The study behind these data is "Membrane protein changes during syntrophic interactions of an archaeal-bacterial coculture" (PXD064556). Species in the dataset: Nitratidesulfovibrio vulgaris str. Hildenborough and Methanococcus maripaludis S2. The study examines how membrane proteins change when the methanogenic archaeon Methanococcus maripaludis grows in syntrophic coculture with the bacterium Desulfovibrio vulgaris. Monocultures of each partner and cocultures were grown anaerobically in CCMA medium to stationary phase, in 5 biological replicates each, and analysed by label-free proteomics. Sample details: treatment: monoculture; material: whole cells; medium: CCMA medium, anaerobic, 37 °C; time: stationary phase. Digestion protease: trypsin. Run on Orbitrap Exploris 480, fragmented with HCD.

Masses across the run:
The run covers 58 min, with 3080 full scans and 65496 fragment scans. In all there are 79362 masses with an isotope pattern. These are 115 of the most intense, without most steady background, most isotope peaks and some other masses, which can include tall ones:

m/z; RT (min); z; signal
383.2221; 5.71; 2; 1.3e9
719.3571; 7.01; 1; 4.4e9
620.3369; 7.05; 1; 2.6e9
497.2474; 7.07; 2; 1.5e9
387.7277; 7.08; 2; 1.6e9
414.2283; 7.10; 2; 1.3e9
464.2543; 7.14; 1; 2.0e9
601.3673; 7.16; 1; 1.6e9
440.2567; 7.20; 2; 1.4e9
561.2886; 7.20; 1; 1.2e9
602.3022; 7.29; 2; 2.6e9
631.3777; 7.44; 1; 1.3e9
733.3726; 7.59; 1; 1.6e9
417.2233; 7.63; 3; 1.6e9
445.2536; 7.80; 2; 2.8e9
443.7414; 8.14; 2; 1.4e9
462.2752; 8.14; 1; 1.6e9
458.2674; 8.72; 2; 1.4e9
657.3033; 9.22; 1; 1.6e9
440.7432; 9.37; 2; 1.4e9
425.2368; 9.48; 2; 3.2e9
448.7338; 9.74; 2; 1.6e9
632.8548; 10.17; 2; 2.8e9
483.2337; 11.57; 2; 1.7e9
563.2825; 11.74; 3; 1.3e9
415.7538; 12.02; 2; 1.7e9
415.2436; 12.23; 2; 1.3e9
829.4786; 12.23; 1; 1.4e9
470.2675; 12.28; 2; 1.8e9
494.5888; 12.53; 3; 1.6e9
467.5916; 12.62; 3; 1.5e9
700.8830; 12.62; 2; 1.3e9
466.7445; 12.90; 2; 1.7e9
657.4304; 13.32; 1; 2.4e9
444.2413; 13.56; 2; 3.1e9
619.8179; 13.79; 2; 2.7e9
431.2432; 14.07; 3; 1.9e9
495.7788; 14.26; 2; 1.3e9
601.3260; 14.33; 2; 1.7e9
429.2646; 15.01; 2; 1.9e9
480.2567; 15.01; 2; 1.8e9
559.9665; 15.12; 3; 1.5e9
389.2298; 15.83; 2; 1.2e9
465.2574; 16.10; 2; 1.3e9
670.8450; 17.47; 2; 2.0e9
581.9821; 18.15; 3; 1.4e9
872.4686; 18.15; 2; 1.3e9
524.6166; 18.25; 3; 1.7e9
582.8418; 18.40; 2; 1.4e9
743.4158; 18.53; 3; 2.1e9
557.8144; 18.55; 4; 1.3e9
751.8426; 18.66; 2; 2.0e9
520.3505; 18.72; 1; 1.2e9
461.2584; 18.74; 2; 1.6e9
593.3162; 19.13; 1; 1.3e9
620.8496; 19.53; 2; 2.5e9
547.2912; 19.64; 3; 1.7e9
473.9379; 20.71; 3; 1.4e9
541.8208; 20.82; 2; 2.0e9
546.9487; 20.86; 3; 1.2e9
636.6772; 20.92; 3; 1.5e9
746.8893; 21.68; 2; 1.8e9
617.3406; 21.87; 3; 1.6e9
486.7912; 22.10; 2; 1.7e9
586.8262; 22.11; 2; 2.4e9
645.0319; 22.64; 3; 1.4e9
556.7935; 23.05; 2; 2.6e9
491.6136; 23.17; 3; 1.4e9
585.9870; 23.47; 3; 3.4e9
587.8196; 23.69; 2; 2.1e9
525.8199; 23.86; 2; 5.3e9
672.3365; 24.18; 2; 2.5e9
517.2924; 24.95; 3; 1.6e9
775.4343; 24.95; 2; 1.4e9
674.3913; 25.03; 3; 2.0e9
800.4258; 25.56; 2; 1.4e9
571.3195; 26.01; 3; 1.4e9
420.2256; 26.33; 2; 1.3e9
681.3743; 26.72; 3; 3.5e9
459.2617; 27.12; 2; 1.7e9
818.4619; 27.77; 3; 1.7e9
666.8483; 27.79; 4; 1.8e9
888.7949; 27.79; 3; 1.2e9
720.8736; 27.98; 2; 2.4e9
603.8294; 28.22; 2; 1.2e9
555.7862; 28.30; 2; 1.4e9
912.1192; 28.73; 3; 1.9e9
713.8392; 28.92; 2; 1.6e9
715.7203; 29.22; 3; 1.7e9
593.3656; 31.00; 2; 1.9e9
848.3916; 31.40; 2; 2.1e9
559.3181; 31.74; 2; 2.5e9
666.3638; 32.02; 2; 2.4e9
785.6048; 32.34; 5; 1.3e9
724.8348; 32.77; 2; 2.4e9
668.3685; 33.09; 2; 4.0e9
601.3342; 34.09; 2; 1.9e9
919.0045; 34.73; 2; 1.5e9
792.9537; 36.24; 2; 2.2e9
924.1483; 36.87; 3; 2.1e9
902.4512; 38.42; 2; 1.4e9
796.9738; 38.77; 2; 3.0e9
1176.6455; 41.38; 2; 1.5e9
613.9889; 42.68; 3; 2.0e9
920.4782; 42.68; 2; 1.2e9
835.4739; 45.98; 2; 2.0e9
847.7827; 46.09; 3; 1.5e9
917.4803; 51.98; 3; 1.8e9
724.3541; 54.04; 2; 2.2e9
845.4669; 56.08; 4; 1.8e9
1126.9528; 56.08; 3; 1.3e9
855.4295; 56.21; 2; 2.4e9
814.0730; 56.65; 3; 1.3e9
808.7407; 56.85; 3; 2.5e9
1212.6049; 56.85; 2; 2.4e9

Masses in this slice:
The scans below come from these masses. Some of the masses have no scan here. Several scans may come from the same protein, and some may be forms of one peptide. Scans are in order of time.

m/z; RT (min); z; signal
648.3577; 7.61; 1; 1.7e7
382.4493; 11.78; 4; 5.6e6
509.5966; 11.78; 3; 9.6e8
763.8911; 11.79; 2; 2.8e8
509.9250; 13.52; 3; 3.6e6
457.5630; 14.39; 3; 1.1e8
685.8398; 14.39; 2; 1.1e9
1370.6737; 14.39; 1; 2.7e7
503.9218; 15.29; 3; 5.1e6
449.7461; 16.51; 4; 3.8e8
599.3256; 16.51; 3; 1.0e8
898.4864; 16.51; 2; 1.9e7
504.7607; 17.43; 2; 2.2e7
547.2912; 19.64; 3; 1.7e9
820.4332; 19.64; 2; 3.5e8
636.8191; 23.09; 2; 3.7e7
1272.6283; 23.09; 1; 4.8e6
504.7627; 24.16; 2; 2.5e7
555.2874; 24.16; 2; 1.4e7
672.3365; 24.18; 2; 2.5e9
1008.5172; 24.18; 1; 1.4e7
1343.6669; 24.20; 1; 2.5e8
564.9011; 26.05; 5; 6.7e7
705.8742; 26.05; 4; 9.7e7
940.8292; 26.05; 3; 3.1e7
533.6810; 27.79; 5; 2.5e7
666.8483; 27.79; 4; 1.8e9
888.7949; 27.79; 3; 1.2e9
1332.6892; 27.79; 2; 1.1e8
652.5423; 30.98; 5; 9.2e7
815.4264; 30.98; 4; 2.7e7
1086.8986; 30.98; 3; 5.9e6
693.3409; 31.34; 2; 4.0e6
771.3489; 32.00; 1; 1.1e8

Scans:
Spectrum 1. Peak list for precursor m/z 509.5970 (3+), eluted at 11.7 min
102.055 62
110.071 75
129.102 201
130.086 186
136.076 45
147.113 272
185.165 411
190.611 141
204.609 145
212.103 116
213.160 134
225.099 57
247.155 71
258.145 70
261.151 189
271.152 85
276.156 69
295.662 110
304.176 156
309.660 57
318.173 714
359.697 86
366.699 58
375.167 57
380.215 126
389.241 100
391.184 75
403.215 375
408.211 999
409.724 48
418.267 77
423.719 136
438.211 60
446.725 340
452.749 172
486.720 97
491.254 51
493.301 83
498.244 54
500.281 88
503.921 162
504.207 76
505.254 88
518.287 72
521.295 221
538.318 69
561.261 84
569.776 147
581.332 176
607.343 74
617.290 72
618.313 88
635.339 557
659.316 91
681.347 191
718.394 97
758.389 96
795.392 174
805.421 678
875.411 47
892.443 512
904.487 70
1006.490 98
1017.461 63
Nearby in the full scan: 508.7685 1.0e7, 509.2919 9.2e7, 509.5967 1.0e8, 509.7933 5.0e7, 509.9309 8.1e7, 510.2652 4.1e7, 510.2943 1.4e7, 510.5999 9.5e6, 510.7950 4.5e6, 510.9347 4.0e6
What each peak is: y1 +K = 147.113, y2 +E = 276.156, y3 +L = 389.241, y4 +E = 518.287, y5 +Y = 681.347, y6 +N = 795.392, y7 +P = 892.443, y7++ = 446.725, y8 +N = 1006.490, b2 +RN = 271.152, b3 +H = 408.211, b3++ = 204.609, b4 +L = 521.295, b4++ = 261.151, b5 +N = 635.339, b5++ = 318.173, b6++ +P = 366.699, b7++ +N = 423.719, b8++ +Y = 505.254, b9++ +E = 569.776, y1-H2O = 129.102, y1-NH3 = 130.086, y2-H2O = 258.145, y7-NH3 = 875.411, y7-NH3++ = 438.211, b3-NH3 = 391.184, b5-NH3 = 618.313, b5-NH3++ = 309.660, b9-NH3++ = 561.261, a3 = 380.215, a4 = 493.301, a5 = 607.343, p-NH3+++ = 503.921, int. NP = 212.103, int. PNY = 375.167, int. PNYE = 504.207, int. PNYEL = 617.290, imm E = 102.055, imm H = 110.071, imm Y = 136.076
Suggested sequence: RNHLNPNYELEK, very high, 99%
Likely also present: LVSHYTGIK (2+, m/z 509.29): b2 = 213.160, y4 = 418.267, y5 = 581.332, y6 = 718.394, b7 = 758.389, y7 = 805.421, y8 = 904.487

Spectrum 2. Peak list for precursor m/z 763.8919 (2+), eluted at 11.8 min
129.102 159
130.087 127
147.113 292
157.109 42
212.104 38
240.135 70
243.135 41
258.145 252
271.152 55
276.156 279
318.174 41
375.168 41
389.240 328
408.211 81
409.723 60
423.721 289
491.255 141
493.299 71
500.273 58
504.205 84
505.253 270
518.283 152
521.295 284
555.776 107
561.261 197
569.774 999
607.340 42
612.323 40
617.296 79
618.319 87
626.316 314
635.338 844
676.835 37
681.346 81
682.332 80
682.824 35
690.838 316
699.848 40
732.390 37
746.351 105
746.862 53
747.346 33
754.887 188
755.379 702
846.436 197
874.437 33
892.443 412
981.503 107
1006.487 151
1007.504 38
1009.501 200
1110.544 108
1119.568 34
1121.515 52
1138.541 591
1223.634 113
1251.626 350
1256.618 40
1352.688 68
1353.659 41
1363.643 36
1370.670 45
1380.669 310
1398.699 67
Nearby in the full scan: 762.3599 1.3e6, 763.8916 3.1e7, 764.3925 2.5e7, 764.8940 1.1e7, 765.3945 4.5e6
Same neutral mass as scan 1, in a different charge state and at about the same time. Recurring here: scan 1's b9++, y1, y2, y3, y4, y5, y7 and y8.
What each peak is: y1 +K = 147.113, y2 +E = 276.156, y3 +L = 389.240, y4 +E = 518.283, y5 +Y = 681.346, y7 +PN = 892.443, y8 +N = 1006.487, y9 +L = 1119.568, y10 +H = 1256.618, y11 +N = 1370.670, b2 +RN = 271.152, b3 +H = 408.211, b4 +L = 521.295, b5 +N = 635.338, b6 +P = 732.390, b7 +N = 846.436, b7++ = 423.721, b8 +Y = 1009.501, b8++ = 505.253, b9 +E = 1138.541, b9++ = 569.774, b10 +L = 1251.626, b10++ = 626.316, b11 +E = 1380.669, b11++ = 690.838, y1-H2O = 129.102, y1-NH3 = 130.087, y2-H2O = 258.145, y4-H2O = 500.273, y7-H2O = 874.437, y11-H2O++ = 676.835, b9-NH3 = 1121.515, b9-NH3++ = 561.261, b11-NH3 = 1363.643, a4 = 493.299, a5 = 607.340, a8 = 981.503, a9 = 1110.544, a10 = 1223.634, p-H2O++ = 754.887, p-NH3++ = 755.379, int. NP = 212.104, int. EL = 243.135, int. PNY = 375.168, int. PNYEL = 617.296
Suggested sequence: RNHLNPNYELEK, very high, 99%

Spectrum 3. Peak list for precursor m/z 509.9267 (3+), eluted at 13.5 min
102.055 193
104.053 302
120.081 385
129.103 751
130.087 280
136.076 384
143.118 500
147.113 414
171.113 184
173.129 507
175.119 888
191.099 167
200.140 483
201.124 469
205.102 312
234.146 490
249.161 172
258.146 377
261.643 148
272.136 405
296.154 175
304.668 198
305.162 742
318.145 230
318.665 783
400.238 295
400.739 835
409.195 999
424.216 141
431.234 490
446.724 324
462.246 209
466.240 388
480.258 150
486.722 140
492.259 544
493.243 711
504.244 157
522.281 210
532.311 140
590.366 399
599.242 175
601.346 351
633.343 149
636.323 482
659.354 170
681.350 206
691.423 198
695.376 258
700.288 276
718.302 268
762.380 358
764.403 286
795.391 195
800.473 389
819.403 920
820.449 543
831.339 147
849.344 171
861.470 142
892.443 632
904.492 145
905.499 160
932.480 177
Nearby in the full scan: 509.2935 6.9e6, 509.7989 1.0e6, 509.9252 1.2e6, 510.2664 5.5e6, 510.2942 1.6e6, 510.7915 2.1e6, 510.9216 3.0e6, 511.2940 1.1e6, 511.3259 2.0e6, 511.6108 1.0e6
Relative to scan 2, the neutral mass is about 0.99 Da heavier. The peaks in common include scan 2's y1, y5 and y7. Moved by the same mass, divided by the ion's charge: that scan's b2 to 272.136, b3 to 409.195, b4 to 522.281, b5 to 636.323, b7++ to 424.216.
What each peak is: y1 +K = 147.113, y5 = 681.350, y6 +N = 795.391, y7 +P = 892.443, y7++ = 446.724, b2 +RN(+0.98) = 272.136, b3 +H = 409.195, b3++ = 205.102, b4 +L = 522.281, b4++ = 261.643, b5 +N = 636.323, b5++ = 318.665, b7++ +PN = 424.216, y1-H2O = 129.103, y1-NH3 = 130.087, y2-H2O = 258.146, p-NH3+++ = 504.244, int. HLNP = 462.246, imm E = 102.055, imm Y = 136.076
Suggested sequence: RN(+0.98)HLNPNYELEK, high, 90%

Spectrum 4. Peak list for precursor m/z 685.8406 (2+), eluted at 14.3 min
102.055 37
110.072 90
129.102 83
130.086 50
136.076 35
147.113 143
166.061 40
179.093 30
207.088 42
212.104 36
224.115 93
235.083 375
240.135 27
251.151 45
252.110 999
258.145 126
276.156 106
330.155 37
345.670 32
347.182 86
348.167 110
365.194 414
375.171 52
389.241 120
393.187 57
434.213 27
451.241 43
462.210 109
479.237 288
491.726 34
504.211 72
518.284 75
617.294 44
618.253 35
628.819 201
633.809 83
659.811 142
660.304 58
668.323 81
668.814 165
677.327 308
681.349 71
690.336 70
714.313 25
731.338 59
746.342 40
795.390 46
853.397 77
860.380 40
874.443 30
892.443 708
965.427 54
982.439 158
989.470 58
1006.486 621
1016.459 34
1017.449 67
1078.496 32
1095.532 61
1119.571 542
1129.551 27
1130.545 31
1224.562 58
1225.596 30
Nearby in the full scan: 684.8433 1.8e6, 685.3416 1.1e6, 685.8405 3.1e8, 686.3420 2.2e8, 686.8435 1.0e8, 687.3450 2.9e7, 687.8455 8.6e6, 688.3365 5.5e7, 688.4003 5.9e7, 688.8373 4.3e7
Compared with scan 1, the neutral mass is about 156.10 Da lighter. The peaks in common include scan 1's y1, y2, y3, y4, y5, y6, y7 and y8. Shifted by that mass, divided by the ion's charge: that scan's b3 to 252.110 (b2 here), b4 to 365.194 (b3 here), b5 to 479.237 (b4 here), b7++ to 345.670 (b6++ here), b9++ to 491.726 (b8++ here).
What each peak is: y1 +K = 147.113, y2 +E = 276.156, y3 +L = 389.241, y4 +E = 518.284, y5 +Y = 681.349, y6 +N = 795.390, y7 +P = 892.443, y8 +N = 1006.486, y9 +L = 1119.571, y10++ +H = 628.819, b2 +NH = 252.110, b3 +L = 365.194, b4 +N = 479.237, b6 +PN = 690.336, b6++ = 345.670, b7 +Y = 853.397, b8 +E = 982.439, b8++ = 491.726, b9 +L = 1095.532, b10 +E = 1224.562, y1-H2O = 129.102, y1-NH3 = 130.086, y2-H2O = 258.145, b2-NH3 = 235.083, b3-H2O = 347.182, b3-NH3 = 348.167, b4-NH3 = 462.210, b9-NH3 = 1078.496, a2 = 224.115, a4 = 451.241, p-NH3++ = 677.327, int. NP = 212.104, int. HL = 251.151, int. PNYE = 504.211, int. PNYEL = 617.294, int. PNYELE = 746.342, imm E = 102.055, imm H = 110.072, imm Y = 136.076
Suggested sequence: NHLNPNYELEK, very high, 99%

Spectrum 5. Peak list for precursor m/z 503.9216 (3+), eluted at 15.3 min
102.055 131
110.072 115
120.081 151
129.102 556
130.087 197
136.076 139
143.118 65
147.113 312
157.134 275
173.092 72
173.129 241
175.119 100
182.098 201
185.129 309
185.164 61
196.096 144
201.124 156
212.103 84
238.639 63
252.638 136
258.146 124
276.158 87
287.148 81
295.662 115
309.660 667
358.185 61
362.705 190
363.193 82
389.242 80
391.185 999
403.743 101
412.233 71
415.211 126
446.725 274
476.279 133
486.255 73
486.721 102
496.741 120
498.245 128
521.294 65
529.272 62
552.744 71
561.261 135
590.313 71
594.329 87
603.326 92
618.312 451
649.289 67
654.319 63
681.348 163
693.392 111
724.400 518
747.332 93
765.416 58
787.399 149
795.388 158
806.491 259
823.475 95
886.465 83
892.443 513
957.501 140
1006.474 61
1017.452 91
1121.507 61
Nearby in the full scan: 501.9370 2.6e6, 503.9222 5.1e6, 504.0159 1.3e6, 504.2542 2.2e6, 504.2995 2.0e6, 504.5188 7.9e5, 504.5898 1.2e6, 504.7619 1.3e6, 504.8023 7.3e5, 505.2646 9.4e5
Against scan 1, the neutral mass is about 17.03 Da lighter. Shared peaks include scan 1's y1, y2, y3, y5, y6, y7 and y7++. Shifted by that mass, divided by the ion's charge: scan 1's b3 to 391.185, b3++ to 196.096, b4++ to 252.638, b5 to 618.312, b5++ to 309.660.
What each peak is: y1 +K = 147.113, y2 +E = 276.158, y3 +L = 389.242, y5 +YE = 681.348, y6 +N = 795.388, y7 +P = 892.443, y7++ = 446.725, b3 +RN(-17.03)H = 391.185, b3++ = 196.096, b4++ +L = 252.638, b5 +N = 618.312, b5++ = 309.660, b6++ +P = 358.185, b7++ +N = 415.211, b8++ +Y = 496.741, b9 +E = 1121.507, b9++ = 561.261, y1-H2O = 129.102, y1-NH3 = 130.087, y2-H2O = 258.146, b4-H2O = 486.255, b9-NH3++ = 552.744, a3 = 363.193, a5 = 590.313, p-NH3+++ = 498.245, int. NP = 212.103, imm E = 102.055, imm H = 110.072, imm Y = 136.076
Suggested sequence: RN(-17.03)HLNPNYELEK, moderate, 70%

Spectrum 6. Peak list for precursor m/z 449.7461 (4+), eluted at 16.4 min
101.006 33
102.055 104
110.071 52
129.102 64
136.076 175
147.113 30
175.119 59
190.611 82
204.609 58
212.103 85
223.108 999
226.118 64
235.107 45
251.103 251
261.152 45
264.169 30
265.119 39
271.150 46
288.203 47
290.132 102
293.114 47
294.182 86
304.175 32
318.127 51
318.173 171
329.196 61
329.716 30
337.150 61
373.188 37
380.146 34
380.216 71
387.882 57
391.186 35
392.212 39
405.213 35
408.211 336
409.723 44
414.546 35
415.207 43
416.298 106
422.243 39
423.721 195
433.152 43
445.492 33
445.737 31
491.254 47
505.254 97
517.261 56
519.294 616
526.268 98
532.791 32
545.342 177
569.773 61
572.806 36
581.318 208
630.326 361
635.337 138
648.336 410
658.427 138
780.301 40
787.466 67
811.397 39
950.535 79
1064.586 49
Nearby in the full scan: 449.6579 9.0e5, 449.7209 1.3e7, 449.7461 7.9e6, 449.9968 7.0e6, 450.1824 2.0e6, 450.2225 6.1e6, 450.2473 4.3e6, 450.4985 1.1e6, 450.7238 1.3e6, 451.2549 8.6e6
Relative to scan 2, the neutral mass is about 269.19 Da heavier. The peaks in common include scan 2's b2, b3, b5, b7++, b8++ and b9++. Moved by the same mass: that scan's y1 to 416.298 (y3 here), y2 to 545.342 (y4 here), y3 to 658.427 (y5 here), y4 to 787.466 (y6 here), y5 to 950.535 (y7 here).
What each peak is: y1 +R = 175.119, y2 +L = 288.203, y3 +K = 416.298, y4 +E = 545.342, y5 +L = 658.427, y5++ = 329.716, y6 +E = 787.466, y7 +Y = 950.535, y8 +N = 1064.586, y8++ = 532.791, y9++ +P = 581.318, y9+++ = 387.882, b2 +RN = 271.150, b3 +H = 408.211, b3++ = 204.609, b4++ +L = 261.152, b5 +N = 635.337, b5++ = 318.173, b7++ +PN = 423.721, b8++ +Y = 505.254, b9++ +E = 569.773, y4-H2O++ = 264.169, y9-NH3++ = 572.806, b3-NH3 = 391.186, b7-NH3++ = 415.207, a3 = 380.216, p-NH3++++ = 445.492, imm E = 102.055, imm H = 110.071, imm Y = 136.076
Suggested sequence: RNHLNPNYELEKLR, very high, 99%
Likely also present: SYEPQFK (2+, m/z 449.72): y1 = 147.113, b2 = 251.103, y2 = 294.182, b3 = 380.146, y3 = 422.243, y4 = 519.294, y5 = 648.336, y6 = 811.397

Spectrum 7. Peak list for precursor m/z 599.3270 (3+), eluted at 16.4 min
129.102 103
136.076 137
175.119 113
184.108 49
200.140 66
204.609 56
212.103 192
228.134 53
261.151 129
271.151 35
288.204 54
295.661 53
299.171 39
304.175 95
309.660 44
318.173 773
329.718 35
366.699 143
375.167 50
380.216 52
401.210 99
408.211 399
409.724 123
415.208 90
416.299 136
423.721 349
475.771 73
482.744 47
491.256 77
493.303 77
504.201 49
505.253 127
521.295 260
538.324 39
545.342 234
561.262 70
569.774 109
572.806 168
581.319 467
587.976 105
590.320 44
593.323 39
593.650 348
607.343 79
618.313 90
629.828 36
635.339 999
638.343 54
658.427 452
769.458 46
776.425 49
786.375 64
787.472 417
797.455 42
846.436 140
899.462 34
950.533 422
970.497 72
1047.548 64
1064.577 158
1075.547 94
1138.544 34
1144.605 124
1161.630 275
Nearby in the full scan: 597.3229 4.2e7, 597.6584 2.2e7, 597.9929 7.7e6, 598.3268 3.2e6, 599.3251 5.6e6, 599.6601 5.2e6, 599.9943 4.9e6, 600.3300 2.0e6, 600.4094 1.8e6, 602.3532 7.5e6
Same neutral mass as scan 6, in a different charge state and at about the same time. Recurring here: scan 6's y3, y4, y5, y5++, y6, y7, y8 and y9++.
What each peak is: y1 +R = 175.119, y2 +L = 288.204, y3 +K = 416.299, y4 +E = 545.342, y5 +L = 658.427, y5++ = 329.718, y6 +E = 787.472, y7 +Y = 950.533, y7++ = 475.771, y8 +N = 1064.577, y9 +P = 1161.630, y9++ = 581.319, y10++ +N = 638.343, b2 +RN = 271.151, b3 +H = 408.211, b3++ = 204.609, b4 +L = 521.295, b4++ = 261.151, b5 +N = 635.339, b5++ = 318.173, b6++ +P = 366.699, b7 +N = 846.436, b7++ = 423.721, b8++ +Y = 505.253, b9 +E = 1138.544, b9++ = 569.774, y3-NH3++ = 200.140, y6-H2O = 769.458, y8-NH3 = 1047.548, y9-NH3 = 1144.605, y9-NH3++ = 572.806, y10-NH3++ = 629.828, b5-NH3 = 618.313, b5-NH3++ = 309.660, b7-NH3++ = 415.208, b9-NH3++ = 561.262, a3 = 380.216, a4 = 493.303, a5 = 607.343, p-H2O+++ = 593.323, p-NH3+++ = 593.650, int. NP-CO = 184.108, int. NP = 212.103, int. LN = 228.134, int. PNY = 375.167, imm Y = 136.076
Suggested sequence: RNHLNPNYELEKLR, very high, 99%

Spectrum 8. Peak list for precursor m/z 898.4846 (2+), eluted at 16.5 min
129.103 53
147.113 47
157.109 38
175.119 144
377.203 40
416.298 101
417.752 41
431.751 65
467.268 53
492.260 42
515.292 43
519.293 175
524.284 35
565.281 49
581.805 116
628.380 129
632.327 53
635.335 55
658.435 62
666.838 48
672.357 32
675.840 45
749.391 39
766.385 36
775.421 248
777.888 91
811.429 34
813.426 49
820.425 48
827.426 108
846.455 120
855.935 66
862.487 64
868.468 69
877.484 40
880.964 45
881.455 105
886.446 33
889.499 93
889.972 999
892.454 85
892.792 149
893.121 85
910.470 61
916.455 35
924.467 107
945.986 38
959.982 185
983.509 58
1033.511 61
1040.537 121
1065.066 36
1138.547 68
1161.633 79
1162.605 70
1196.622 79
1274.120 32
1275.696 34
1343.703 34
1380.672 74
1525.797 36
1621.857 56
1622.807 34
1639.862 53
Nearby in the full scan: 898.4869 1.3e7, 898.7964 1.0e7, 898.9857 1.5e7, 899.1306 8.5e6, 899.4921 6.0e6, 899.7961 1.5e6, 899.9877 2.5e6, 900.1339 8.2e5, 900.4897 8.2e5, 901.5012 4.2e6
Same neutral mass as scan 6, at another charge and at about the same time. Recurring here: that scan's b5, y1, y3 and y5.
What each peak is: y1 +R = 175.119, y3 +KL = 416.298, y5 +LE = 658.435, y9 = 1161.633, y12 +HLN = 1525.797, y13 +N = 1639.862, y13++ = 820.425, b5 = 635.335, b9 = 1138.547, b11 +LE = 1380.672, b13 +KL = 1621.857, b13++ = 811.429, y1-H2O = 157.109, y8-NH3++ = 524.284, y13-NH3 = 1622.807, p-NH3++ = 889.972
Suggested sequence: RNHLNPNYELEKLR, high, 90%
Likely also present: KRTEIPHANDTSFGVGHAPLSTTEK (3+, m/z 898.46): y1 = 147.113, y3 = 377.203, b4 = 515.292, y5 = 565.281, b5 = 628.380, y7 = 775.421, y8 = 846.455, b7 = 862.487, y10 = 1040.537, b10 = 1162.605, y13 = 1343.703

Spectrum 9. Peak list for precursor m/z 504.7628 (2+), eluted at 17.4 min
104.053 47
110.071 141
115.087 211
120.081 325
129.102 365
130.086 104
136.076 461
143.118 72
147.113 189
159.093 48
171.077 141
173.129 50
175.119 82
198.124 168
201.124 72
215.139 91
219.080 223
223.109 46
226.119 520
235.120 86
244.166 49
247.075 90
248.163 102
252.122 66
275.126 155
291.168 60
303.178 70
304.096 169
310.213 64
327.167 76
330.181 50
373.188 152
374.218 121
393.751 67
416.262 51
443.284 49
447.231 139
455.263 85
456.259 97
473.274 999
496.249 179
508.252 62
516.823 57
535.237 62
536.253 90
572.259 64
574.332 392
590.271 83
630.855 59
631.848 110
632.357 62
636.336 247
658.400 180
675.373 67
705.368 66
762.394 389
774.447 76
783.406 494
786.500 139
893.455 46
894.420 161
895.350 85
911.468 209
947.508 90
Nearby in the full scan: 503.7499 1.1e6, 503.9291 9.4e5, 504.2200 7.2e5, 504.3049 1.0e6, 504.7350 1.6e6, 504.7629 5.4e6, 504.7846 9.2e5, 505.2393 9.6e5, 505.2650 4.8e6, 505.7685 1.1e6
What each peak is: y1 +K = 147.113, y2 +T = 248.163, y5 +PGA = 473.274, y6 +Y = 636.336, y7 +F = 783.406, y8 +Q = 911.468, b2 +PQ = 226.119, b3 +F = 373.188, b4 +Y = 536.253, y1-H2O = 129.102, y1-NH3 = 130.086, y5-H2O = 455.263, y8-H2O = 893.455, y8-H2O++ = 447.231, a2 = 198.124, p-NH3++ = 496.249, int. PGAT = 327.167, imm F = 120.081, imm Y = 136.076
Suggested sequence: PQFYPGATK, very high, 99%

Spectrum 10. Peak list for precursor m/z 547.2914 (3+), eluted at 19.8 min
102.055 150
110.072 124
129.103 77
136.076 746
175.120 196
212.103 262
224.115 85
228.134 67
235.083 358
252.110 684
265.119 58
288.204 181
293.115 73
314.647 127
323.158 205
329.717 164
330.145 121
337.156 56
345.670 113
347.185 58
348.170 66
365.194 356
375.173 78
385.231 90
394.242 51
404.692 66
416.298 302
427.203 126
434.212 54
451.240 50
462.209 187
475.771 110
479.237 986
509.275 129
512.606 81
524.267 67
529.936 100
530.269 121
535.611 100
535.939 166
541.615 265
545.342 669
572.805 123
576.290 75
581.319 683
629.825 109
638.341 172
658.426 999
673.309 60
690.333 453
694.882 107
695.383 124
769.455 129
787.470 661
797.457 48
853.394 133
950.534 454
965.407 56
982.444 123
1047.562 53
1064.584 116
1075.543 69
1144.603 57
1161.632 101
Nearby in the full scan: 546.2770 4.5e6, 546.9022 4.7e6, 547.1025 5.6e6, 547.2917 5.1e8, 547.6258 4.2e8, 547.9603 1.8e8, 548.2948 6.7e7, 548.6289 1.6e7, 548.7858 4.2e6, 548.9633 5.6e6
Against scan 8, this peptide measures about 156.10 Da lighter. Recurring here: scan 8's y1, y3, y5 and y9. Shifted by that mass: that scan's b5 to 479.237 (b4 here), b9 to 982.444 (b8 here).
What each peak is: y1 +R = 175.120, y2 +L = 288.204, y3 +K = 416.298, y4 +E = 545.342, y5 +L = 658.426, y5++ = 329.717, y6 +E = 787.470, y6++ = 394.242, y7 +Y = 950.534, y7++ = 475.771, y8 +N = 1064.584, y9 +P = 1161.632, y9++ = 581.319, y10++ +N = 638.341, y11++ +L = 694.882, y12+++ +H = 509.275, b2 +NH = 252.110, b3 +L = 365.194, b4 +N = 479.237, b5 +P = 576.290, b6 +N = 690.333, b6++ = 345.670, b7 +Y = 853.394, b7++ = 427.203, b8 +E = 982.444, y6-H2O = 769.455, y6-H2O++ = 385.231, y9-NH3 = 1144.603, y9-NH3++ = 572.805, y10-NH3++ = 629.825, b2-NH3 = 235.083, b3-H2O = 347.185, b3-NH3 = 348.170, b4-NH3 = 462.209, b6-NH3 = 673.309, b6-NH3++ = 337.156, b8-NH3 = 965.407, a2 = 224.115, a4 = 451.240, p-NH3+++ = 541.615, int. NP = 212.103, int. LN = 228.134, int. YE-CO = 265.119, int. YE = 293.115, imm E = 102.055, imm H = 110.072, imm Y = 136.076, y11++ iso1 = 695.383
Suggested sequence: NHLNPNYELEKLR, very high, 99%

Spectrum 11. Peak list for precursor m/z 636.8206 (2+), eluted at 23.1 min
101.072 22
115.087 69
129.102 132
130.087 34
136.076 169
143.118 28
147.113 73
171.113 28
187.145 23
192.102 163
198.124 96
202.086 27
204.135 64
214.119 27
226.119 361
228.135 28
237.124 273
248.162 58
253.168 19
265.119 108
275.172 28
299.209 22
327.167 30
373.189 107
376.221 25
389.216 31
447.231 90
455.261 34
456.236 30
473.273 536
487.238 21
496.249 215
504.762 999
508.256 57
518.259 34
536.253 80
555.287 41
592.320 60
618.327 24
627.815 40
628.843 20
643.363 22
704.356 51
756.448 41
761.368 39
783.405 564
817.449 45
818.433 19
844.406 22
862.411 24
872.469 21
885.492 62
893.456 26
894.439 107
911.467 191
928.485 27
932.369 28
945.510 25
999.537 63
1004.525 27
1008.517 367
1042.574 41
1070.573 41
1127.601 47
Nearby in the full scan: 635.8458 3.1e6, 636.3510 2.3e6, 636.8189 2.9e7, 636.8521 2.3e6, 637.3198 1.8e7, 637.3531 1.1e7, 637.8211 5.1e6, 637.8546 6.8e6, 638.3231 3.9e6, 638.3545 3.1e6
Compared with scan 9, this peptide measures about 264.12 Da heavier. Recurring here: that scan's y1, y2, y5, y7 and y8.
What each peak is: y1 +K = 147.113, y2 +T = 248.162, y4 +GA = 376.221, y5 +P = 473.273, y7 +FY = 783.405, y8 +Q = 911.467, y8++ = 456.236, y9 +P = 1008.517, y9++ = 504.762, y10++ +T = 555.287, b2 +YT = 265.119, y1-H2O = 129.102, y1-NH3 = 130.087, y5-H2O = 455.261, y5-H2O++ = 228.135, y6-H2O = 618.327, y8-H2O = 893.456, y8-NH3 = 894.439, y8-H2O++ = 447.231, y9-NH3++ = 496.249, a2 = 237.124, p-H2O++ = 627.815, int. PQ-CO = 198.124, int. PQ = 226.119, int. TPQ = 327.167, int. PQF = 373.189, int. PQFY = 536.253, imm Q = 101.072, imm Y = 136.076
Suggested sequence: YTPQFYPGATK, very high, 99%

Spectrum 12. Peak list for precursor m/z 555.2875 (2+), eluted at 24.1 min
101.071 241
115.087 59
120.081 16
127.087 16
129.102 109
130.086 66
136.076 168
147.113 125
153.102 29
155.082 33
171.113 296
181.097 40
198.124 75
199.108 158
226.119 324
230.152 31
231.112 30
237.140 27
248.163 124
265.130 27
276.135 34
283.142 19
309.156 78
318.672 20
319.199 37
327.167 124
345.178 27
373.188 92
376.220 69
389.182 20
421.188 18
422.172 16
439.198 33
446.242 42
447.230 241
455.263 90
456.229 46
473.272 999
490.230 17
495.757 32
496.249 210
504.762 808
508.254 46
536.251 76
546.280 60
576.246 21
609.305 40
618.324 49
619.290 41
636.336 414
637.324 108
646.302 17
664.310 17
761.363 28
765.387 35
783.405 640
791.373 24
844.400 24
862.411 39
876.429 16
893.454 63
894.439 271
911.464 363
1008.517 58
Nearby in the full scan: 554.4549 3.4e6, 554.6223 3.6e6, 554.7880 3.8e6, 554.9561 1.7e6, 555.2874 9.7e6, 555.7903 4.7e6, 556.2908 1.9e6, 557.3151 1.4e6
Against scan 9, the neutral mass is about 101.05 Da heavier. Shared peaks include that scan's y1, y2, y5, y6, y7 and y8. Shifted by that mass: scan 9's b2 to 327.167 (b3 here).
What each peak is: y1 +K = 147.113, y2 +T = 248.163, y3 +A = 319.199, y4 +G = 376.220, y5 +P = 473.272, y5++ = 237.140, y6 +Y = 636.336, y6++ = 318.672, y7 +F = 783.405, y8 +Q = 911.464, y9 +P = 1008.517, y9++ = 504.762, b2 +TP = 199.108, b3 +Q = 327.167, b7 = 791.373, b8 +A = 862.411, y1-H2O = 129.102, y1-NH3 = 130.086, y2-H2O = 230.152, y5-H2O = 455.263, y6-H2O = 618.324, y7-H2O = 765.387, y8-H2O = 893.454, y8-NH3 = 894.439, y8-H2O++ = 447.230, y9-H2O++ = 495.757, y9-NH3++ = 496.249, b2-H2O = 181.097, b3-H2O = 309.156, b5-H2O = 619.290, b8-H2O = 844.400, a2 = 171.113, p-H2O++ = 546.280, int. PG-CO = 127.087, int. PG = 155.082, int. PQ-CO = 198.124, int. PQ = 226.119, int. QF = 276.135, int. PQF = 373.188, int. YPGA = 389.182, int. QFY = 439.198, int. PQFY = 536.251, imm Q = 101.071, imm F = 120.081, imm Y = 136.076
Suggested sequence: TPQFYPGATK, very high, 99%

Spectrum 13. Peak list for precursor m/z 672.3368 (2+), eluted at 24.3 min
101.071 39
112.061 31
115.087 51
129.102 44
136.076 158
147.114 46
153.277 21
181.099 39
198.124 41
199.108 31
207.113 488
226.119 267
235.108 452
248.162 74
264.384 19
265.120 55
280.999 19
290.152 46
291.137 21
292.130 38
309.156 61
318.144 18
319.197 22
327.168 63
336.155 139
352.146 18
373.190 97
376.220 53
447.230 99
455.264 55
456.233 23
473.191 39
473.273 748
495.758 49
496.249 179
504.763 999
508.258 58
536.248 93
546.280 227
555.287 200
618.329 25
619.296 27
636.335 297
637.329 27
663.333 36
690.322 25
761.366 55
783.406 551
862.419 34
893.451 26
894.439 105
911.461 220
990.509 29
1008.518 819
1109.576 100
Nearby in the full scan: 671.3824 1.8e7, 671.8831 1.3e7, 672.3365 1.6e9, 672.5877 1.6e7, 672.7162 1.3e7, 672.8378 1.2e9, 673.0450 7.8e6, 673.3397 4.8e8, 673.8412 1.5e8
Relative to scan 11, this peptide measures about 71.03 Da heavier. Shared peaks include scan 11's y4, y5, y7, y8, y8++, y9, y9++ and y10++. Shifted by that mass: that scan's b2 to 336.155 (b3 here).
What each peak is: y1 +K = 147.114, y2 +T = 248.162, y3 +A = 319.197, y4 +G = 376.220, y5 +P = 473.273, y6 +Y = 636.335, y7 +F = 783.406, y8 +Q = 911.461, y8++ = 456.233, y9 +P = 1008.518, y9++ = 504.763, y10 +T = 1109.576, y10++ = 555.287, b2 +AY = 235.108, b3 +T = 336.155, y1-H2O = 129.102, y5-H2O = 455.264, y6-H2O = 618.329, y8-H2O = 893.451, y8-NH3 = 894.439, y8-H2O++ = 447.230, y9-H2O = 990.509, y9-H2O++ = 495.758, y9-NH3++ = 496.249, y10-H2O++ = 546.280, b3-H2O = 318.144, b6-H2O = 690.322, a2 = 207.113, p-H2O++ = 663.333, int. TP-H2O = 181.099, int. PQ-CO = 198.124, int. TP = 199.108, int. PQ = 226.119, int. YT = 265.120, int. TPQ-H2O = 309.156, int. TPQ = 327.168, int. PQF = 373.190, int. PQFY = 536.248, imm Q = 101.071, imm Y = 136.076
Suggested sequence: AYTPQFYPGATK, very high, 99%

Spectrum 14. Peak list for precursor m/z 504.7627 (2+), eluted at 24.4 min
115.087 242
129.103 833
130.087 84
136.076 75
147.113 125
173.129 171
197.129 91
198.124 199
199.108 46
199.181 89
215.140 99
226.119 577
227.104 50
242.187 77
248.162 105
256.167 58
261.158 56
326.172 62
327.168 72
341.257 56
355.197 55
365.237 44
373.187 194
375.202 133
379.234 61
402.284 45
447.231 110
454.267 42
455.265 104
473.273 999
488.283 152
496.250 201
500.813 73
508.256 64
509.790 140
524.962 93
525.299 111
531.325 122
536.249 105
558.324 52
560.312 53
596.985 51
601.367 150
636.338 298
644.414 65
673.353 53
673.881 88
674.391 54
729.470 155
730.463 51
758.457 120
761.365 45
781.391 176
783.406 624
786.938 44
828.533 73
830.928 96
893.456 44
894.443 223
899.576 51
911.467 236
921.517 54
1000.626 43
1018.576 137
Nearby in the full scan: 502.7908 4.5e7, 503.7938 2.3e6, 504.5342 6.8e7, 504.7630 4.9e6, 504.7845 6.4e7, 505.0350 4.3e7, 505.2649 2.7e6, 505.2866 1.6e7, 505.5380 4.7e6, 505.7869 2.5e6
Same precursor as scan 9, but 7 min later. The peaks in common include scan 9's b3, b4, y1, y2, y5, y6, y7 and y8.
What each peak is: y1 +K = 147.113, y2 +T = 248.162, y5 +PGA = 473.273, y6 +Y = 636.338, y7 +F = 783.406, y8 +Q = 911.467, b2 +PQ = 226.119, b3 +F = 373.187, b4 +Y = 536.249, b7 +PGA = 761.365, y1-H2O = 129.103, y1-NH3 = 130.087, y5-H2O = 455.265, y8-H2O = 893.456, y8-NH3 = 894.443, y8-H2O++ = 447.231, a2 = 198.124, a4 = 508.256, p-NH3++ = 496.250, int. PGAT = 327.168, imm Y = 136.076
Suggested sequence: PQFYPGATK, very high, 99%

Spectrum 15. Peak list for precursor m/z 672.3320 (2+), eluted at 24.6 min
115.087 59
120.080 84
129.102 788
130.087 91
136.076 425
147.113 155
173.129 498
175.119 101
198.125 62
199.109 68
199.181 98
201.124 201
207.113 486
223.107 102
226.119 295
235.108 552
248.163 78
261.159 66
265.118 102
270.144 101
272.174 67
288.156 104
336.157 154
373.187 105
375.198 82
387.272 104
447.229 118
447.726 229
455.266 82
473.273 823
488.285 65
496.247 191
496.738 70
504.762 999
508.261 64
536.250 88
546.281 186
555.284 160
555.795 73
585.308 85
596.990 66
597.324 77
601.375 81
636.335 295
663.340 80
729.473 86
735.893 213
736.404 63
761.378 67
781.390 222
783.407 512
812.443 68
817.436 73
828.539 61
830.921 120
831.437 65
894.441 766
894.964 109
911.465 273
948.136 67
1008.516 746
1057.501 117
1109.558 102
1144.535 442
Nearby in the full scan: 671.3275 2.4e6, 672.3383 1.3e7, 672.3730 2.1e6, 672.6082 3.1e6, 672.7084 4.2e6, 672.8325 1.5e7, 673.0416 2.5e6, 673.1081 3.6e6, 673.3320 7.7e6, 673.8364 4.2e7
The same precursor as scan 13 and at about the same time. The peaks in common include scan 13's y5, y6, y7, y8, y9, y9++, y10 and y10++.
What each peak is: y1 +K = 147.113, y2 +T = 248.163, y5 +PGA = 473.273, y6 +Y = 636.335, y7 +F = 783.407, y8 +Q = 911.465, y9 +P = 1008.516, y9++ = 504.762, y10 +T = 1109.558, y10++ = 555.284, b2 +AY = 235.108, b3 +T = 336.157, y1-H2O = 129.102, y1-NH3 = 130.087, y5-H2O = 455.266, y8-NH3 = 894.441, y8-H2O++ = 447.229, y8-NH3++ = 447.726, y9-NH3++ = 496.247, y10-H2O++ = 546.281, a2 = 207.113, int. PQ-CO = 198.125, int. TP = 199.109, int. PQ = 226.119, int. YT = 265.118, int. PQF = 373.187, int. PQFY = 536.250, imm F = 120.080, imm Y = 136.076
Suggested sequence: AYTPQFYPGATK, high, 90%

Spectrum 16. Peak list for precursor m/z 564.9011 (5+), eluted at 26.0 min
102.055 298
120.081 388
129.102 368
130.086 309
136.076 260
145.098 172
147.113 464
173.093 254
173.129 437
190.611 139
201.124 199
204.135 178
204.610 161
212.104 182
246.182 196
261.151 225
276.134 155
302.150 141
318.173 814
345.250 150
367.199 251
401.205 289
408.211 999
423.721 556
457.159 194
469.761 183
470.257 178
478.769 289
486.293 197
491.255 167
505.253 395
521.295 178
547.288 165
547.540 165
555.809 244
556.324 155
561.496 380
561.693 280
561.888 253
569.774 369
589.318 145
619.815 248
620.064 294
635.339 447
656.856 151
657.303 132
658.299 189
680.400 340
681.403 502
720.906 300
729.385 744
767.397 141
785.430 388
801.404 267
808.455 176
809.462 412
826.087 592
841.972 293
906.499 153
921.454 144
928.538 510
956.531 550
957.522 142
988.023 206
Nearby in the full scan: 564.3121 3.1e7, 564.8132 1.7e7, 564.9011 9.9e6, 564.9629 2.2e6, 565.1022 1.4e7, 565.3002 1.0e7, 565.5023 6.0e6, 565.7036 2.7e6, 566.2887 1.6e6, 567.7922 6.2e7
Against scan 7, the neutral mass is about 1024.51 Da heavier. Shared peaks include that scan's b3++, b4, b4++, b5, b5++, b7++, b8++ and b9++. Moved by the same mass, divided by the ion's charge: that scan's y5++ to 841.972 (y14++ here), y7++ to 988.023 (y16++ here).
What each peak is: y1 +K = 147.113, y2 +V = 246.182, y3 +V = 345.250, y3++ = 173.129, y5 +ED = 589.318, y7 +PD = 801.404, y7++ = 401.205, y11++ = 656.856, y12++ +K = 720.906, y13++ +E = 785.430, y14++ +L = 841.972, y15++ +E = 906.499, y16++ +Y = 988.023, y18+++ +PN = 729.385, y19+++ +N = 767.397, b3 +RNH = 408.211, b3++ = 204.610, b4 +L = 521.295, b4++ = 261.151, b5 +N = 635.339, b5++ = 318.173, b7++ +PN = 423.721, b8++ +Y = 505.253, b9++ +E = 569.774, b20+++ = 826.087, y1-H2O = 129.102, y1-NH3 = 130.086, p-NH3^5 = 561.496, int. NP = 212.104, int. PDED = 457.159, imm E = 102.055, imm Y = 136.076, p-NH3^5 iso1 = 561.693
Suggested sequence: RNHLNPNYELEKLREIPDEDVVK, very high, 99%

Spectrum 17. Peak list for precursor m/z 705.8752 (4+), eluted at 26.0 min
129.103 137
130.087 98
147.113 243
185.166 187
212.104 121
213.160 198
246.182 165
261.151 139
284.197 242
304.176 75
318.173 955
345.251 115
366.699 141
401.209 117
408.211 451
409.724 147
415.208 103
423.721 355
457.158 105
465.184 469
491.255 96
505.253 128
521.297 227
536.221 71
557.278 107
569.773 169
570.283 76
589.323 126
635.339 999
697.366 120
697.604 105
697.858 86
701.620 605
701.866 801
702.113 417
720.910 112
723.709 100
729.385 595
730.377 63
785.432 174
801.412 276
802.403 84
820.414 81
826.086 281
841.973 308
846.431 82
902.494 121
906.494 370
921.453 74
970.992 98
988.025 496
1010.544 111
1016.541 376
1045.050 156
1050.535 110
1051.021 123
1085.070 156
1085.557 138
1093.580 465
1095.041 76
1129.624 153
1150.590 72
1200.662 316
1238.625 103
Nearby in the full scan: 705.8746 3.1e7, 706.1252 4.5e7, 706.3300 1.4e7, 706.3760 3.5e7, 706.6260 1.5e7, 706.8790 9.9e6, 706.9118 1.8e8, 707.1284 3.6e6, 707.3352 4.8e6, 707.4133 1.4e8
Same neutral mass as scan 16, at another charge and at about the same time. Recurring here: that scan's y5, y7++, y12++, y13++, y14++, y15++, y16++ and y18+++.
What each peak is: y1 +K = 147.113, y2 +V = 246.182, y3 +V = 345.251, y5 +ED = 589.323, y7++ +PD = 401.209, y12++ = 720.910, y13++ +E = 785.432, y14++ +L = 841.973, y15++ +E = 906.494, y16++ +Y = 988.025, y17++ +N = 1045.050, y18++ +P = 1093.580, y18+++ = 729.385, y19++ +N = 1150.590, b3 +RNH = 408.211, b4 +L = 521.297, b4++ = 261.151, b5 +N = 635.339, b5++ = 318.173, b6++ +P = 366.699, b7 +N = 846.431, b7++ = 423.721, b8++ +Y = 505.253, b9++ +E = 569.773, b16++ = 1010.544, b20++ = 1238.625, b20+++ = 826.086, y1-H2O = 129.103, y1-NH3 = 130.087, y18-NH3++ = 1085.070, b7-NH3++ = 415.208, p-NH3++++ = 701.620, int. NP = 212.104, int. PDED = 457.158, p-NH3++++ iso1 = 701.866, p-NH3++++ iso2 = 702.113
Suggested sequence: RNHLNPNYELEKLREIPDEDVVK, very high, 99%

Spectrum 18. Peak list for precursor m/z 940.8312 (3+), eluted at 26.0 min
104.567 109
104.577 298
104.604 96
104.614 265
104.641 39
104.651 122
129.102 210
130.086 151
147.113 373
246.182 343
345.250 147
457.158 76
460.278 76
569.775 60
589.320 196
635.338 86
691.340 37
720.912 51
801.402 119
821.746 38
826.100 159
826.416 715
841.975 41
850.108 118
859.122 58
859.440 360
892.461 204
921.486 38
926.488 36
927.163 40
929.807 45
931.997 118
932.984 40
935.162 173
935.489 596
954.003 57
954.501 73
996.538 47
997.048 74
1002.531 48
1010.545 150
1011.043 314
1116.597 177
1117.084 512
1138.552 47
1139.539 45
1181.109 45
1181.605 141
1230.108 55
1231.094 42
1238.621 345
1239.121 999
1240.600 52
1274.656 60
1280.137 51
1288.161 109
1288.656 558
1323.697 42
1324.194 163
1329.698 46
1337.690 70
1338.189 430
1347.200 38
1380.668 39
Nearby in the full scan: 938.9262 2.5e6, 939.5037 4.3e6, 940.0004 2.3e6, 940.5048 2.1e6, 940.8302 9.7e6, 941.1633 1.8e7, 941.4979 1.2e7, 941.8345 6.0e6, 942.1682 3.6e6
The same neutral mass as scan 17, at another charge and at about the same time. The peaks in common include scan 17's b16++, b20++, y1, y2, y3, y5, y12++ and y14++.
What each peak is: y1 +K = 147.113, y2 +V = 246.182, y3 +V = 345.250, y4 +D = 460.278, y5 +E = 589.320, y7 +PD = 801.402, y12++ = 720.912, y14++ +LE = 841.975, b5 = 635.338, b9 = 1138.552, b9++ = 569.775, b11 +LE = 1380.668, b15++ = 954.003, b16++ +I = 1010.545, b18++ +PD = 1116.597, b19++ +E = 1181.109, b20++ +D = 1238.621, b21++ +V = 1288.161, b22++ +V = 1337.690, y1-H2O = 129.102, y1-NH3 = 130.086, y22-H2O++ = 1323.697, y22-NH3++ = 1324.194, b20-NH3++ = 1230.108, p-NH3+++ = 935.162, int. PDED = 457.158, b15++ iso1 = 954.501, b16++ iso1 = 1011.043, b20++ iso1 = 1239.121
Suggested sequence: RNHLNPNYELEKLREIPDEDVVK, high, 90%

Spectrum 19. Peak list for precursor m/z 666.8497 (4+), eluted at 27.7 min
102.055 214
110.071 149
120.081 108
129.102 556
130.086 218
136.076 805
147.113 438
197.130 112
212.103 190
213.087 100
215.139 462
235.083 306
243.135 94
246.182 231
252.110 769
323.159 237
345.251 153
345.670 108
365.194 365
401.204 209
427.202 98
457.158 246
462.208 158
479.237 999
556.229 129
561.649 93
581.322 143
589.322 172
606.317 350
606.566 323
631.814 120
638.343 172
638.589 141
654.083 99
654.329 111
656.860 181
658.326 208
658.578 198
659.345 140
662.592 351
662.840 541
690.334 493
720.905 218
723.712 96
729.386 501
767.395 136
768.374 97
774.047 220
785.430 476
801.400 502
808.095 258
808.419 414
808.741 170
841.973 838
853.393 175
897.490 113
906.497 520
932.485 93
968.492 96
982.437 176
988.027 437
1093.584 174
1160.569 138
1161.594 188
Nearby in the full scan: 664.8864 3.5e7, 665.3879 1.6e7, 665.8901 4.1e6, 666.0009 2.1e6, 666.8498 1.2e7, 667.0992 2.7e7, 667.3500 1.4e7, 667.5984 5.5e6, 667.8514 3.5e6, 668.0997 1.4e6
Relative to scan 16, the neutral mass is about 156.10 Da lighter. The peaks in common include that scan's y11++, y12++, y13++, y14++, y15++, y16++, y18+++ and y19+++. Shifted by that mass, divided by the ion's charge: scan 16's b3 to 252.110 (b2 here), b4 to 365.194 (b3 here), b5 to 479.237 (b4 here), b7++ to 345.670 (b6++ here), b8++ to 427.202 (b7++ here).
What each peak is: y1 +K = 147.113, y2 +V = 246.182, y3 +V = 345.251, y5 +ED = 589.322, y7 +PD = 801.400, y7++ = 401.204, y11++ = 656.860, y12++ +K = 720.905, y13++ +E = 785.430, y14++ +L = 841.973, y14+++ = 561.649, y15++ +E = 906.497, y16++ +Y = 988.027, y18+++ +PN = 729.386, y19+++ +N = 767.395, b2 +NH = 252.110, b3 +L = 365.194, b4 +N = 479.237, b6 +PN = 690.334, b6++ = 345.670, b7 +Y = 853.393, b7++ = 427.202, b8 +E = 982.437, b15++ = 932.485, b19++ = 1160.569, b19+++ = 774.047, y1-H2O = 129.102, y1-NH3 = 130.086, y15-H2O++ = 897.490, b2-NH3 = 235.083, b4-NH3 = 462.208, p-NH3++++ = 662.592, int. NP = 212.103, int. PD = 213.087, int. EL-CO = 215.139, int. EL = 243.135, int. PDED = 457.158, int. PDEDV = 556.229, imm E = 102.055, imm H = 110.071, imm Y = 136.076, p-NH3++++ iso1 = 662.840
Suggested sequence: NHLNPNYELEKLREIPDEDVVK, very high, 99%

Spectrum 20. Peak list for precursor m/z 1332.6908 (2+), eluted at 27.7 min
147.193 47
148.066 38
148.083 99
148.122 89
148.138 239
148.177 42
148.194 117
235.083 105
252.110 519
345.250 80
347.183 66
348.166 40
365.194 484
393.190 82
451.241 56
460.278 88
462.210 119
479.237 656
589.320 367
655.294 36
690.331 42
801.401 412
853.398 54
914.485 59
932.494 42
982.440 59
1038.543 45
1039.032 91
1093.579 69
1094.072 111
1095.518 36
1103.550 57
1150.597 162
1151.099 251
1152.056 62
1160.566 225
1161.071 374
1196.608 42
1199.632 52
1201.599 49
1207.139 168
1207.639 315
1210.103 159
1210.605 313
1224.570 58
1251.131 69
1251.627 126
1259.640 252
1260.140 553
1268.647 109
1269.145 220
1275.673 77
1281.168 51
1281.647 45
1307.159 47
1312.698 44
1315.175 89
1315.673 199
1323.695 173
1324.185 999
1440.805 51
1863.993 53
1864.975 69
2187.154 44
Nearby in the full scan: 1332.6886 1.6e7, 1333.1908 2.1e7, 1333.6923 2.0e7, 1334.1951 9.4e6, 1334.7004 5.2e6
The same neutral mass as scan 19, in a different charge state and at about the same time. Recurring here: scan 19's b6, b7, b8, b15++, b19++, y3, y5 and y7.
What each peak is: y3 +VVK = 345.250, y4 +D = 460.278, y5 +E = 589.320, y7 +PD = 801.401, y8 +I = 914.485, y10 +RE = 1199.632, y12 +KL = 1440.805, y18++ = 1093.579, y19++ +N = 1150.597, y20++ +L = 1207.139, y21++ +H = 1275.673, b2 +NH = 252.110, b3 +L = 365.194, b4 +N = 479.237, b6 +PN = 690.331, b7 +Y = 853.398, b8 +E = 982.440, b9 +L = 1095.518, b10 +E = 1224.570, b15 = 1863.993, b15++ = 932.494, b17++ +PD = 1038.543, b19++ +ED = 1160.566, b20++ +V = 1210.103, b21++ +V = 1259.640, b2-NH3 = 235.083, b3-H2O = 347.183, b3-NH3 = 348.166, b4-NH3 = 462.210, b19-NH3++ = 1152.056, b20-NH3++ = 1201.599, b21-NH3++ = 1251.131, a4 = 451.241, p-H2O++ = 1323.695, p-NH3++ = 1324.185, int. PDEDVV = 655.294, y18++ iso1 = 1094.072, y19++ iso1 = 1151.099, b19++ iso1 = 1161.071, y20++ iso1 = 1207.639, b20++ iso1 = 1210.605, b21-NH3++ iso1 = 1251.627, b21++ iso1 = 1260.140
Suggested sequence: NHLNPNYELEKLREIPDEDVVK, very high, 99%

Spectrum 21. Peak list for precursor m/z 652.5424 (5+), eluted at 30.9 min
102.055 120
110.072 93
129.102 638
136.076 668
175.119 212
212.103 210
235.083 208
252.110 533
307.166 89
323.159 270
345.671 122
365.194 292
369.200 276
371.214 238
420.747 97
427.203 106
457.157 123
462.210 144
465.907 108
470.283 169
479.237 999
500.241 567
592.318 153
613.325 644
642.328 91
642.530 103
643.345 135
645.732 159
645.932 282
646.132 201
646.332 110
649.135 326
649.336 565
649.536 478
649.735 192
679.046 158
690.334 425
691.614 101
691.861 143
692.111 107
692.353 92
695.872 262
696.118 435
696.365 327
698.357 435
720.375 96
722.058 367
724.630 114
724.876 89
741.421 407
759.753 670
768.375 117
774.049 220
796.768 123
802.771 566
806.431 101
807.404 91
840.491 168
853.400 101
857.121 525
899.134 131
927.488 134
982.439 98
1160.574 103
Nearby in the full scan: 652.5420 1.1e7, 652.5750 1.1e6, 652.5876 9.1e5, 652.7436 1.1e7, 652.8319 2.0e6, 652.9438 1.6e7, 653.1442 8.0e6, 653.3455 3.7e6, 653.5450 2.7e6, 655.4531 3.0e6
Compared with scan 19, this peptide measures about 594.31 Da heavier. Recurring here: that scan's b4, b6, b6++, b7, b7++, b8, b19++ and b19+++. Shifted by that mass, divided by the ion's charge: scan 19's y1 to 741.421 (y6 here), y2 to 840.491 (y7 here), y7++ to 698.357 (y12++ here), y14+++ to 759.753 (y19+++ here), y18+++ to 927.488 (y23+++ here).
What each peak is: y1 +R = 175.119, y3 +GH = 369.200, y4 +M = 500.241, y5 +I = 613.325, y5++ = 307.166, y6 +K = 741.421, y6++ = 371.214, y7 +V = 840.491, y7++ = 420.747, y8++ +V = 470.283, y10++ +ED = 592.318, y12++ +PD = 698.357, y12+++ = 465.907, y17+++ = 679.046, y18+++ +E = 722.058, y19+++ +L = 759.753, y20+++ +E = 802.771, y21+++ +Y = 857.121, y23+++ +PN = 927.488, b2 +NH = 252.110, b3 +L = 365.194, b4 +N = 479.237, b6 +PN = 690.334, b6++ = 345.671, b7 +Y = 853.400, b7++ = 427.203, b8 +E = 982.439, b19++ = 1160.574, b19+++ = 774.049, b2-NH3 = 235.083, b4-NH3 = 462.210, p-NH3^5 = 649.135, int. NP = 212.103, int. PDED = 457.157, imm E = 102.055, imm H = 110.072, imm Y = 136.076, p-NH3^5 iso1 = 649.336, p-NH3^5 iso2 = 649.536, p-NH3^5 iso3 = 649.735
Suggested sequence: NHLNPNYELEKLREIPDEDVVKIMGHR, very high, 99%

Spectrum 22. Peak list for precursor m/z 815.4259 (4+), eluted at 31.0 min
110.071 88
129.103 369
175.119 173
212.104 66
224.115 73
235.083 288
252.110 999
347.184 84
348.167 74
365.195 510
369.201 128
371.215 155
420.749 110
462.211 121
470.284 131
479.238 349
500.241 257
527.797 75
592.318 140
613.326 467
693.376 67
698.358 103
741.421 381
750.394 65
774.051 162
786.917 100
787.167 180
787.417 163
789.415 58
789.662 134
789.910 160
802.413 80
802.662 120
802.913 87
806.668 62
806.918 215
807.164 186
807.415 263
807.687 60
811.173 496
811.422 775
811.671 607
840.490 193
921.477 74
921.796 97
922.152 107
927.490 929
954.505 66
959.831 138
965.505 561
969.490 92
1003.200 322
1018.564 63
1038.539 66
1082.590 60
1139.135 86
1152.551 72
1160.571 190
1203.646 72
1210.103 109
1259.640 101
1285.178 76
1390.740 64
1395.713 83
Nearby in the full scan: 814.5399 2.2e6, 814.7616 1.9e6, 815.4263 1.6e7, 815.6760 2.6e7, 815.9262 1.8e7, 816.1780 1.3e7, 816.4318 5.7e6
The same neutral mass as scan 21, at another charge and at about the same time. Shared peaks include scan 21's y6, y6++, y7, y7++, y8++, y10++, y12++ and y23+++.
What each peak is: y1 +R = 175.119, y3 +GH = 369.201, y4 +M = 500.241, y5 +I = 613.326, y6 +K = 741.421, y6++ = 371.215, y7 +V = 840.490, y7++ = 420.749, y8++ +V = 470.284, y9++ +D = 527.797, y10++ +E = 592.318, y12 +PD = 1395.713, y12++ = 698.358, y18++ = 1082.590, y19++ +L = 1139.135, y20++ +E = 1203.646, y21++ +Y = 1285.178, y23++ +PN = 1390.740, y23+++ = 927.490, y24+++ +N = 965.505, y25+++ +L = 1003.200, y26++++ +H = 786.917, b2 +NH = 252.110, b3 +L = 365.195, b4 +N = 479.238, b13++ = 811.422, b17++ = 1038.539, b19++ +ED = 1160.571, b19+++ = 774.051, b20++ +V = 1210.103, b21++ +V = 1259.640, b2-NH3 = 235.083, b3-H2O = 347.184, b3-NH3 = 348.167, b4-NH3 = 462.211, b13-NH3++ = 802.913, a2 = 224.115, p-NH3++++ = 811.173, int. NP = 212.104, imm H = 110.071, y26++++ iso1 = 787.167, y26++++ iso2 = 787.417
Suggested sequence: NHLNPNYELEKLREIPDEDVVKIMGHR, very high, 99%

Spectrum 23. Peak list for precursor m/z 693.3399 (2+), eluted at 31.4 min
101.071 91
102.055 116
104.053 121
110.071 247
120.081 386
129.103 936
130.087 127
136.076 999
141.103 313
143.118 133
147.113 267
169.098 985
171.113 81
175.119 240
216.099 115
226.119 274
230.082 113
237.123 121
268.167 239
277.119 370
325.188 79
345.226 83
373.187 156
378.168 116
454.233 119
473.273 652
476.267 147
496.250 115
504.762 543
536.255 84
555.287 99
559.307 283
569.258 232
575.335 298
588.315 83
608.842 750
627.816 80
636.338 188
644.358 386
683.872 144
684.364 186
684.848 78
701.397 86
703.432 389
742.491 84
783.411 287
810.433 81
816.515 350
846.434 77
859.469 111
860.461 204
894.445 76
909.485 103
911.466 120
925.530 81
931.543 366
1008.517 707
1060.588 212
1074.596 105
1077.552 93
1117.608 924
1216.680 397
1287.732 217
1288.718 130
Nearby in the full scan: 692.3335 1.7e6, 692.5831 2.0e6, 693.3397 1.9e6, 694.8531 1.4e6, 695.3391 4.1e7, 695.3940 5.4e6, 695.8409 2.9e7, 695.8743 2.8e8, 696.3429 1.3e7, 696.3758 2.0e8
Against scan 13, this peptide measures about 42.01 Da heavier. The peaks in common include that scan's y1, y5, y6, y7, y8, y9, y9++ and y10++. Shifted by that mass: scan 13's b2 to 277.119, b3 to 378.168.
What each peak is: y1 +K = 147.113, y5 = 473.273, y6 +Y = 636.338, y7 +F = 783.411, y8 +Q = 911.466, y9 +P = 1008.517, y9++ = 504.762, y10++ +T = 555.287, b2 +(+42.01)-AY = 277.119, b3 +T = 378.168, y1-H2O = 129.103, y1-NH3 = 130.087, y8-NH3 = 894.445, y9-NH3++ = 496.250, y11-H2O++ = 627.816, int. PGA = 226.119, int. PQF = 373.187, int. PQFY = 536.255, imm Q = 101.071, imm F = 120.081, imm Y = 136.076
Suggested sequence: (+42.01)-AYTPQFYPGATK, very high, 99%

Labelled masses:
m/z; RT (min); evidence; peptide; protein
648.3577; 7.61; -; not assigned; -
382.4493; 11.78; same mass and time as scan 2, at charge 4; RNHLNPNYELEK; mcrG
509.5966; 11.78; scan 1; RNHLNPNYELEK; mcrG
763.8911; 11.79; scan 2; RNHLNPNYELEK; mcrG
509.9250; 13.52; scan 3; RN(+0.98)HLNPNYELEK; mcrG
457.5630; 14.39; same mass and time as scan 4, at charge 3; NHLNPNYELEK; mcrG
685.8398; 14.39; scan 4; NHLNPNYELEK; mcrG
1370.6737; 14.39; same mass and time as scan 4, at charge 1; NHLNPNYELEK; mcrG
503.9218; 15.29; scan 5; RN(-17.03)HLNPNYELEK (uncertain); mcrG, if the peptide is right
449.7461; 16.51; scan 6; RNHLNPNYELEKLR; mcrG
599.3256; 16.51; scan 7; RNHLNPNYELEKLR; mcrG
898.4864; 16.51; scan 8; RNHLNPNYELEKLR; mcrG
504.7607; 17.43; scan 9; PQFYPGATK; mcrG
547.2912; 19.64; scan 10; NHLNPNYELEKLR; mcrG
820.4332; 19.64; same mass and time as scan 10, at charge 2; NHLNPNYELEKLR; mcrG
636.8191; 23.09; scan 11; YTPQFYPGATK; mcrG
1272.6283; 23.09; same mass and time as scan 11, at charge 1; YTPQFYPGATK; mcrG
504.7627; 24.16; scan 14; PQFYPGATK; mcrG
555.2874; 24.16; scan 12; TPQFYPGATK; mcrG
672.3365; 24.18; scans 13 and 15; AYTPQFYPGATK; mcrG
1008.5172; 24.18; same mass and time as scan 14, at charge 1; PQFYPGATK; mcrG
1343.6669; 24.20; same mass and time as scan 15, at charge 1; AYTPQFYPGATK; mcrG
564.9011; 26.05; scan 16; RNHLNPNYELEKLREIPDEDVVK; mcrG
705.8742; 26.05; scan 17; RNHLNPNYELEKLREIPDEDVVK; mcrG
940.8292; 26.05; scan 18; RNHLNPNYELEKLREIPDEDVVK; mcrG
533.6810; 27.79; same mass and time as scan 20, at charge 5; NHLNPNYELEKLREIPDEDVVK; mcrG
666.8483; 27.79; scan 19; NHLNPNYELEKLREIPDEDVVK; mcrG
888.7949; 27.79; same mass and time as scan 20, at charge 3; NHLNPNYELEKLREIPDEDVVK; mcrG
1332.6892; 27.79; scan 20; NHLNPNYELEKLREIPDEDVVK; mcrG
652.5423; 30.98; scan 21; NHLNPNYELEKLREIPDEDVVKIMGHR; mcrG
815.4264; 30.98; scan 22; NHLNPNYELEKLREIPDEDVVKIMGHR; mcrG
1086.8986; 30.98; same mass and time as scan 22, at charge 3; NHLNPNYELEKLREIPDEDVVKIMGHR; mcrG
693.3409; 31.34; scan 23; (+42.01)-AYTPQFYPGATK; mcrG
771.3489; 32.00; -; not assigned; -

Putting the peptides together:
- Scans 1, 2, 3, 4, 6, 7, 8, 9, 10, 11, 12, 13, 14, 15, 16, 17, 18, 19, 20, 21, 22 and 23: 11 peptides of Methyl-coenzyme M reductase subunit gamma (mcrG, Q6LWZ6). These scans cover residues 2-13 and 19-46 of its 260 residues. Scan 5 may belong here too.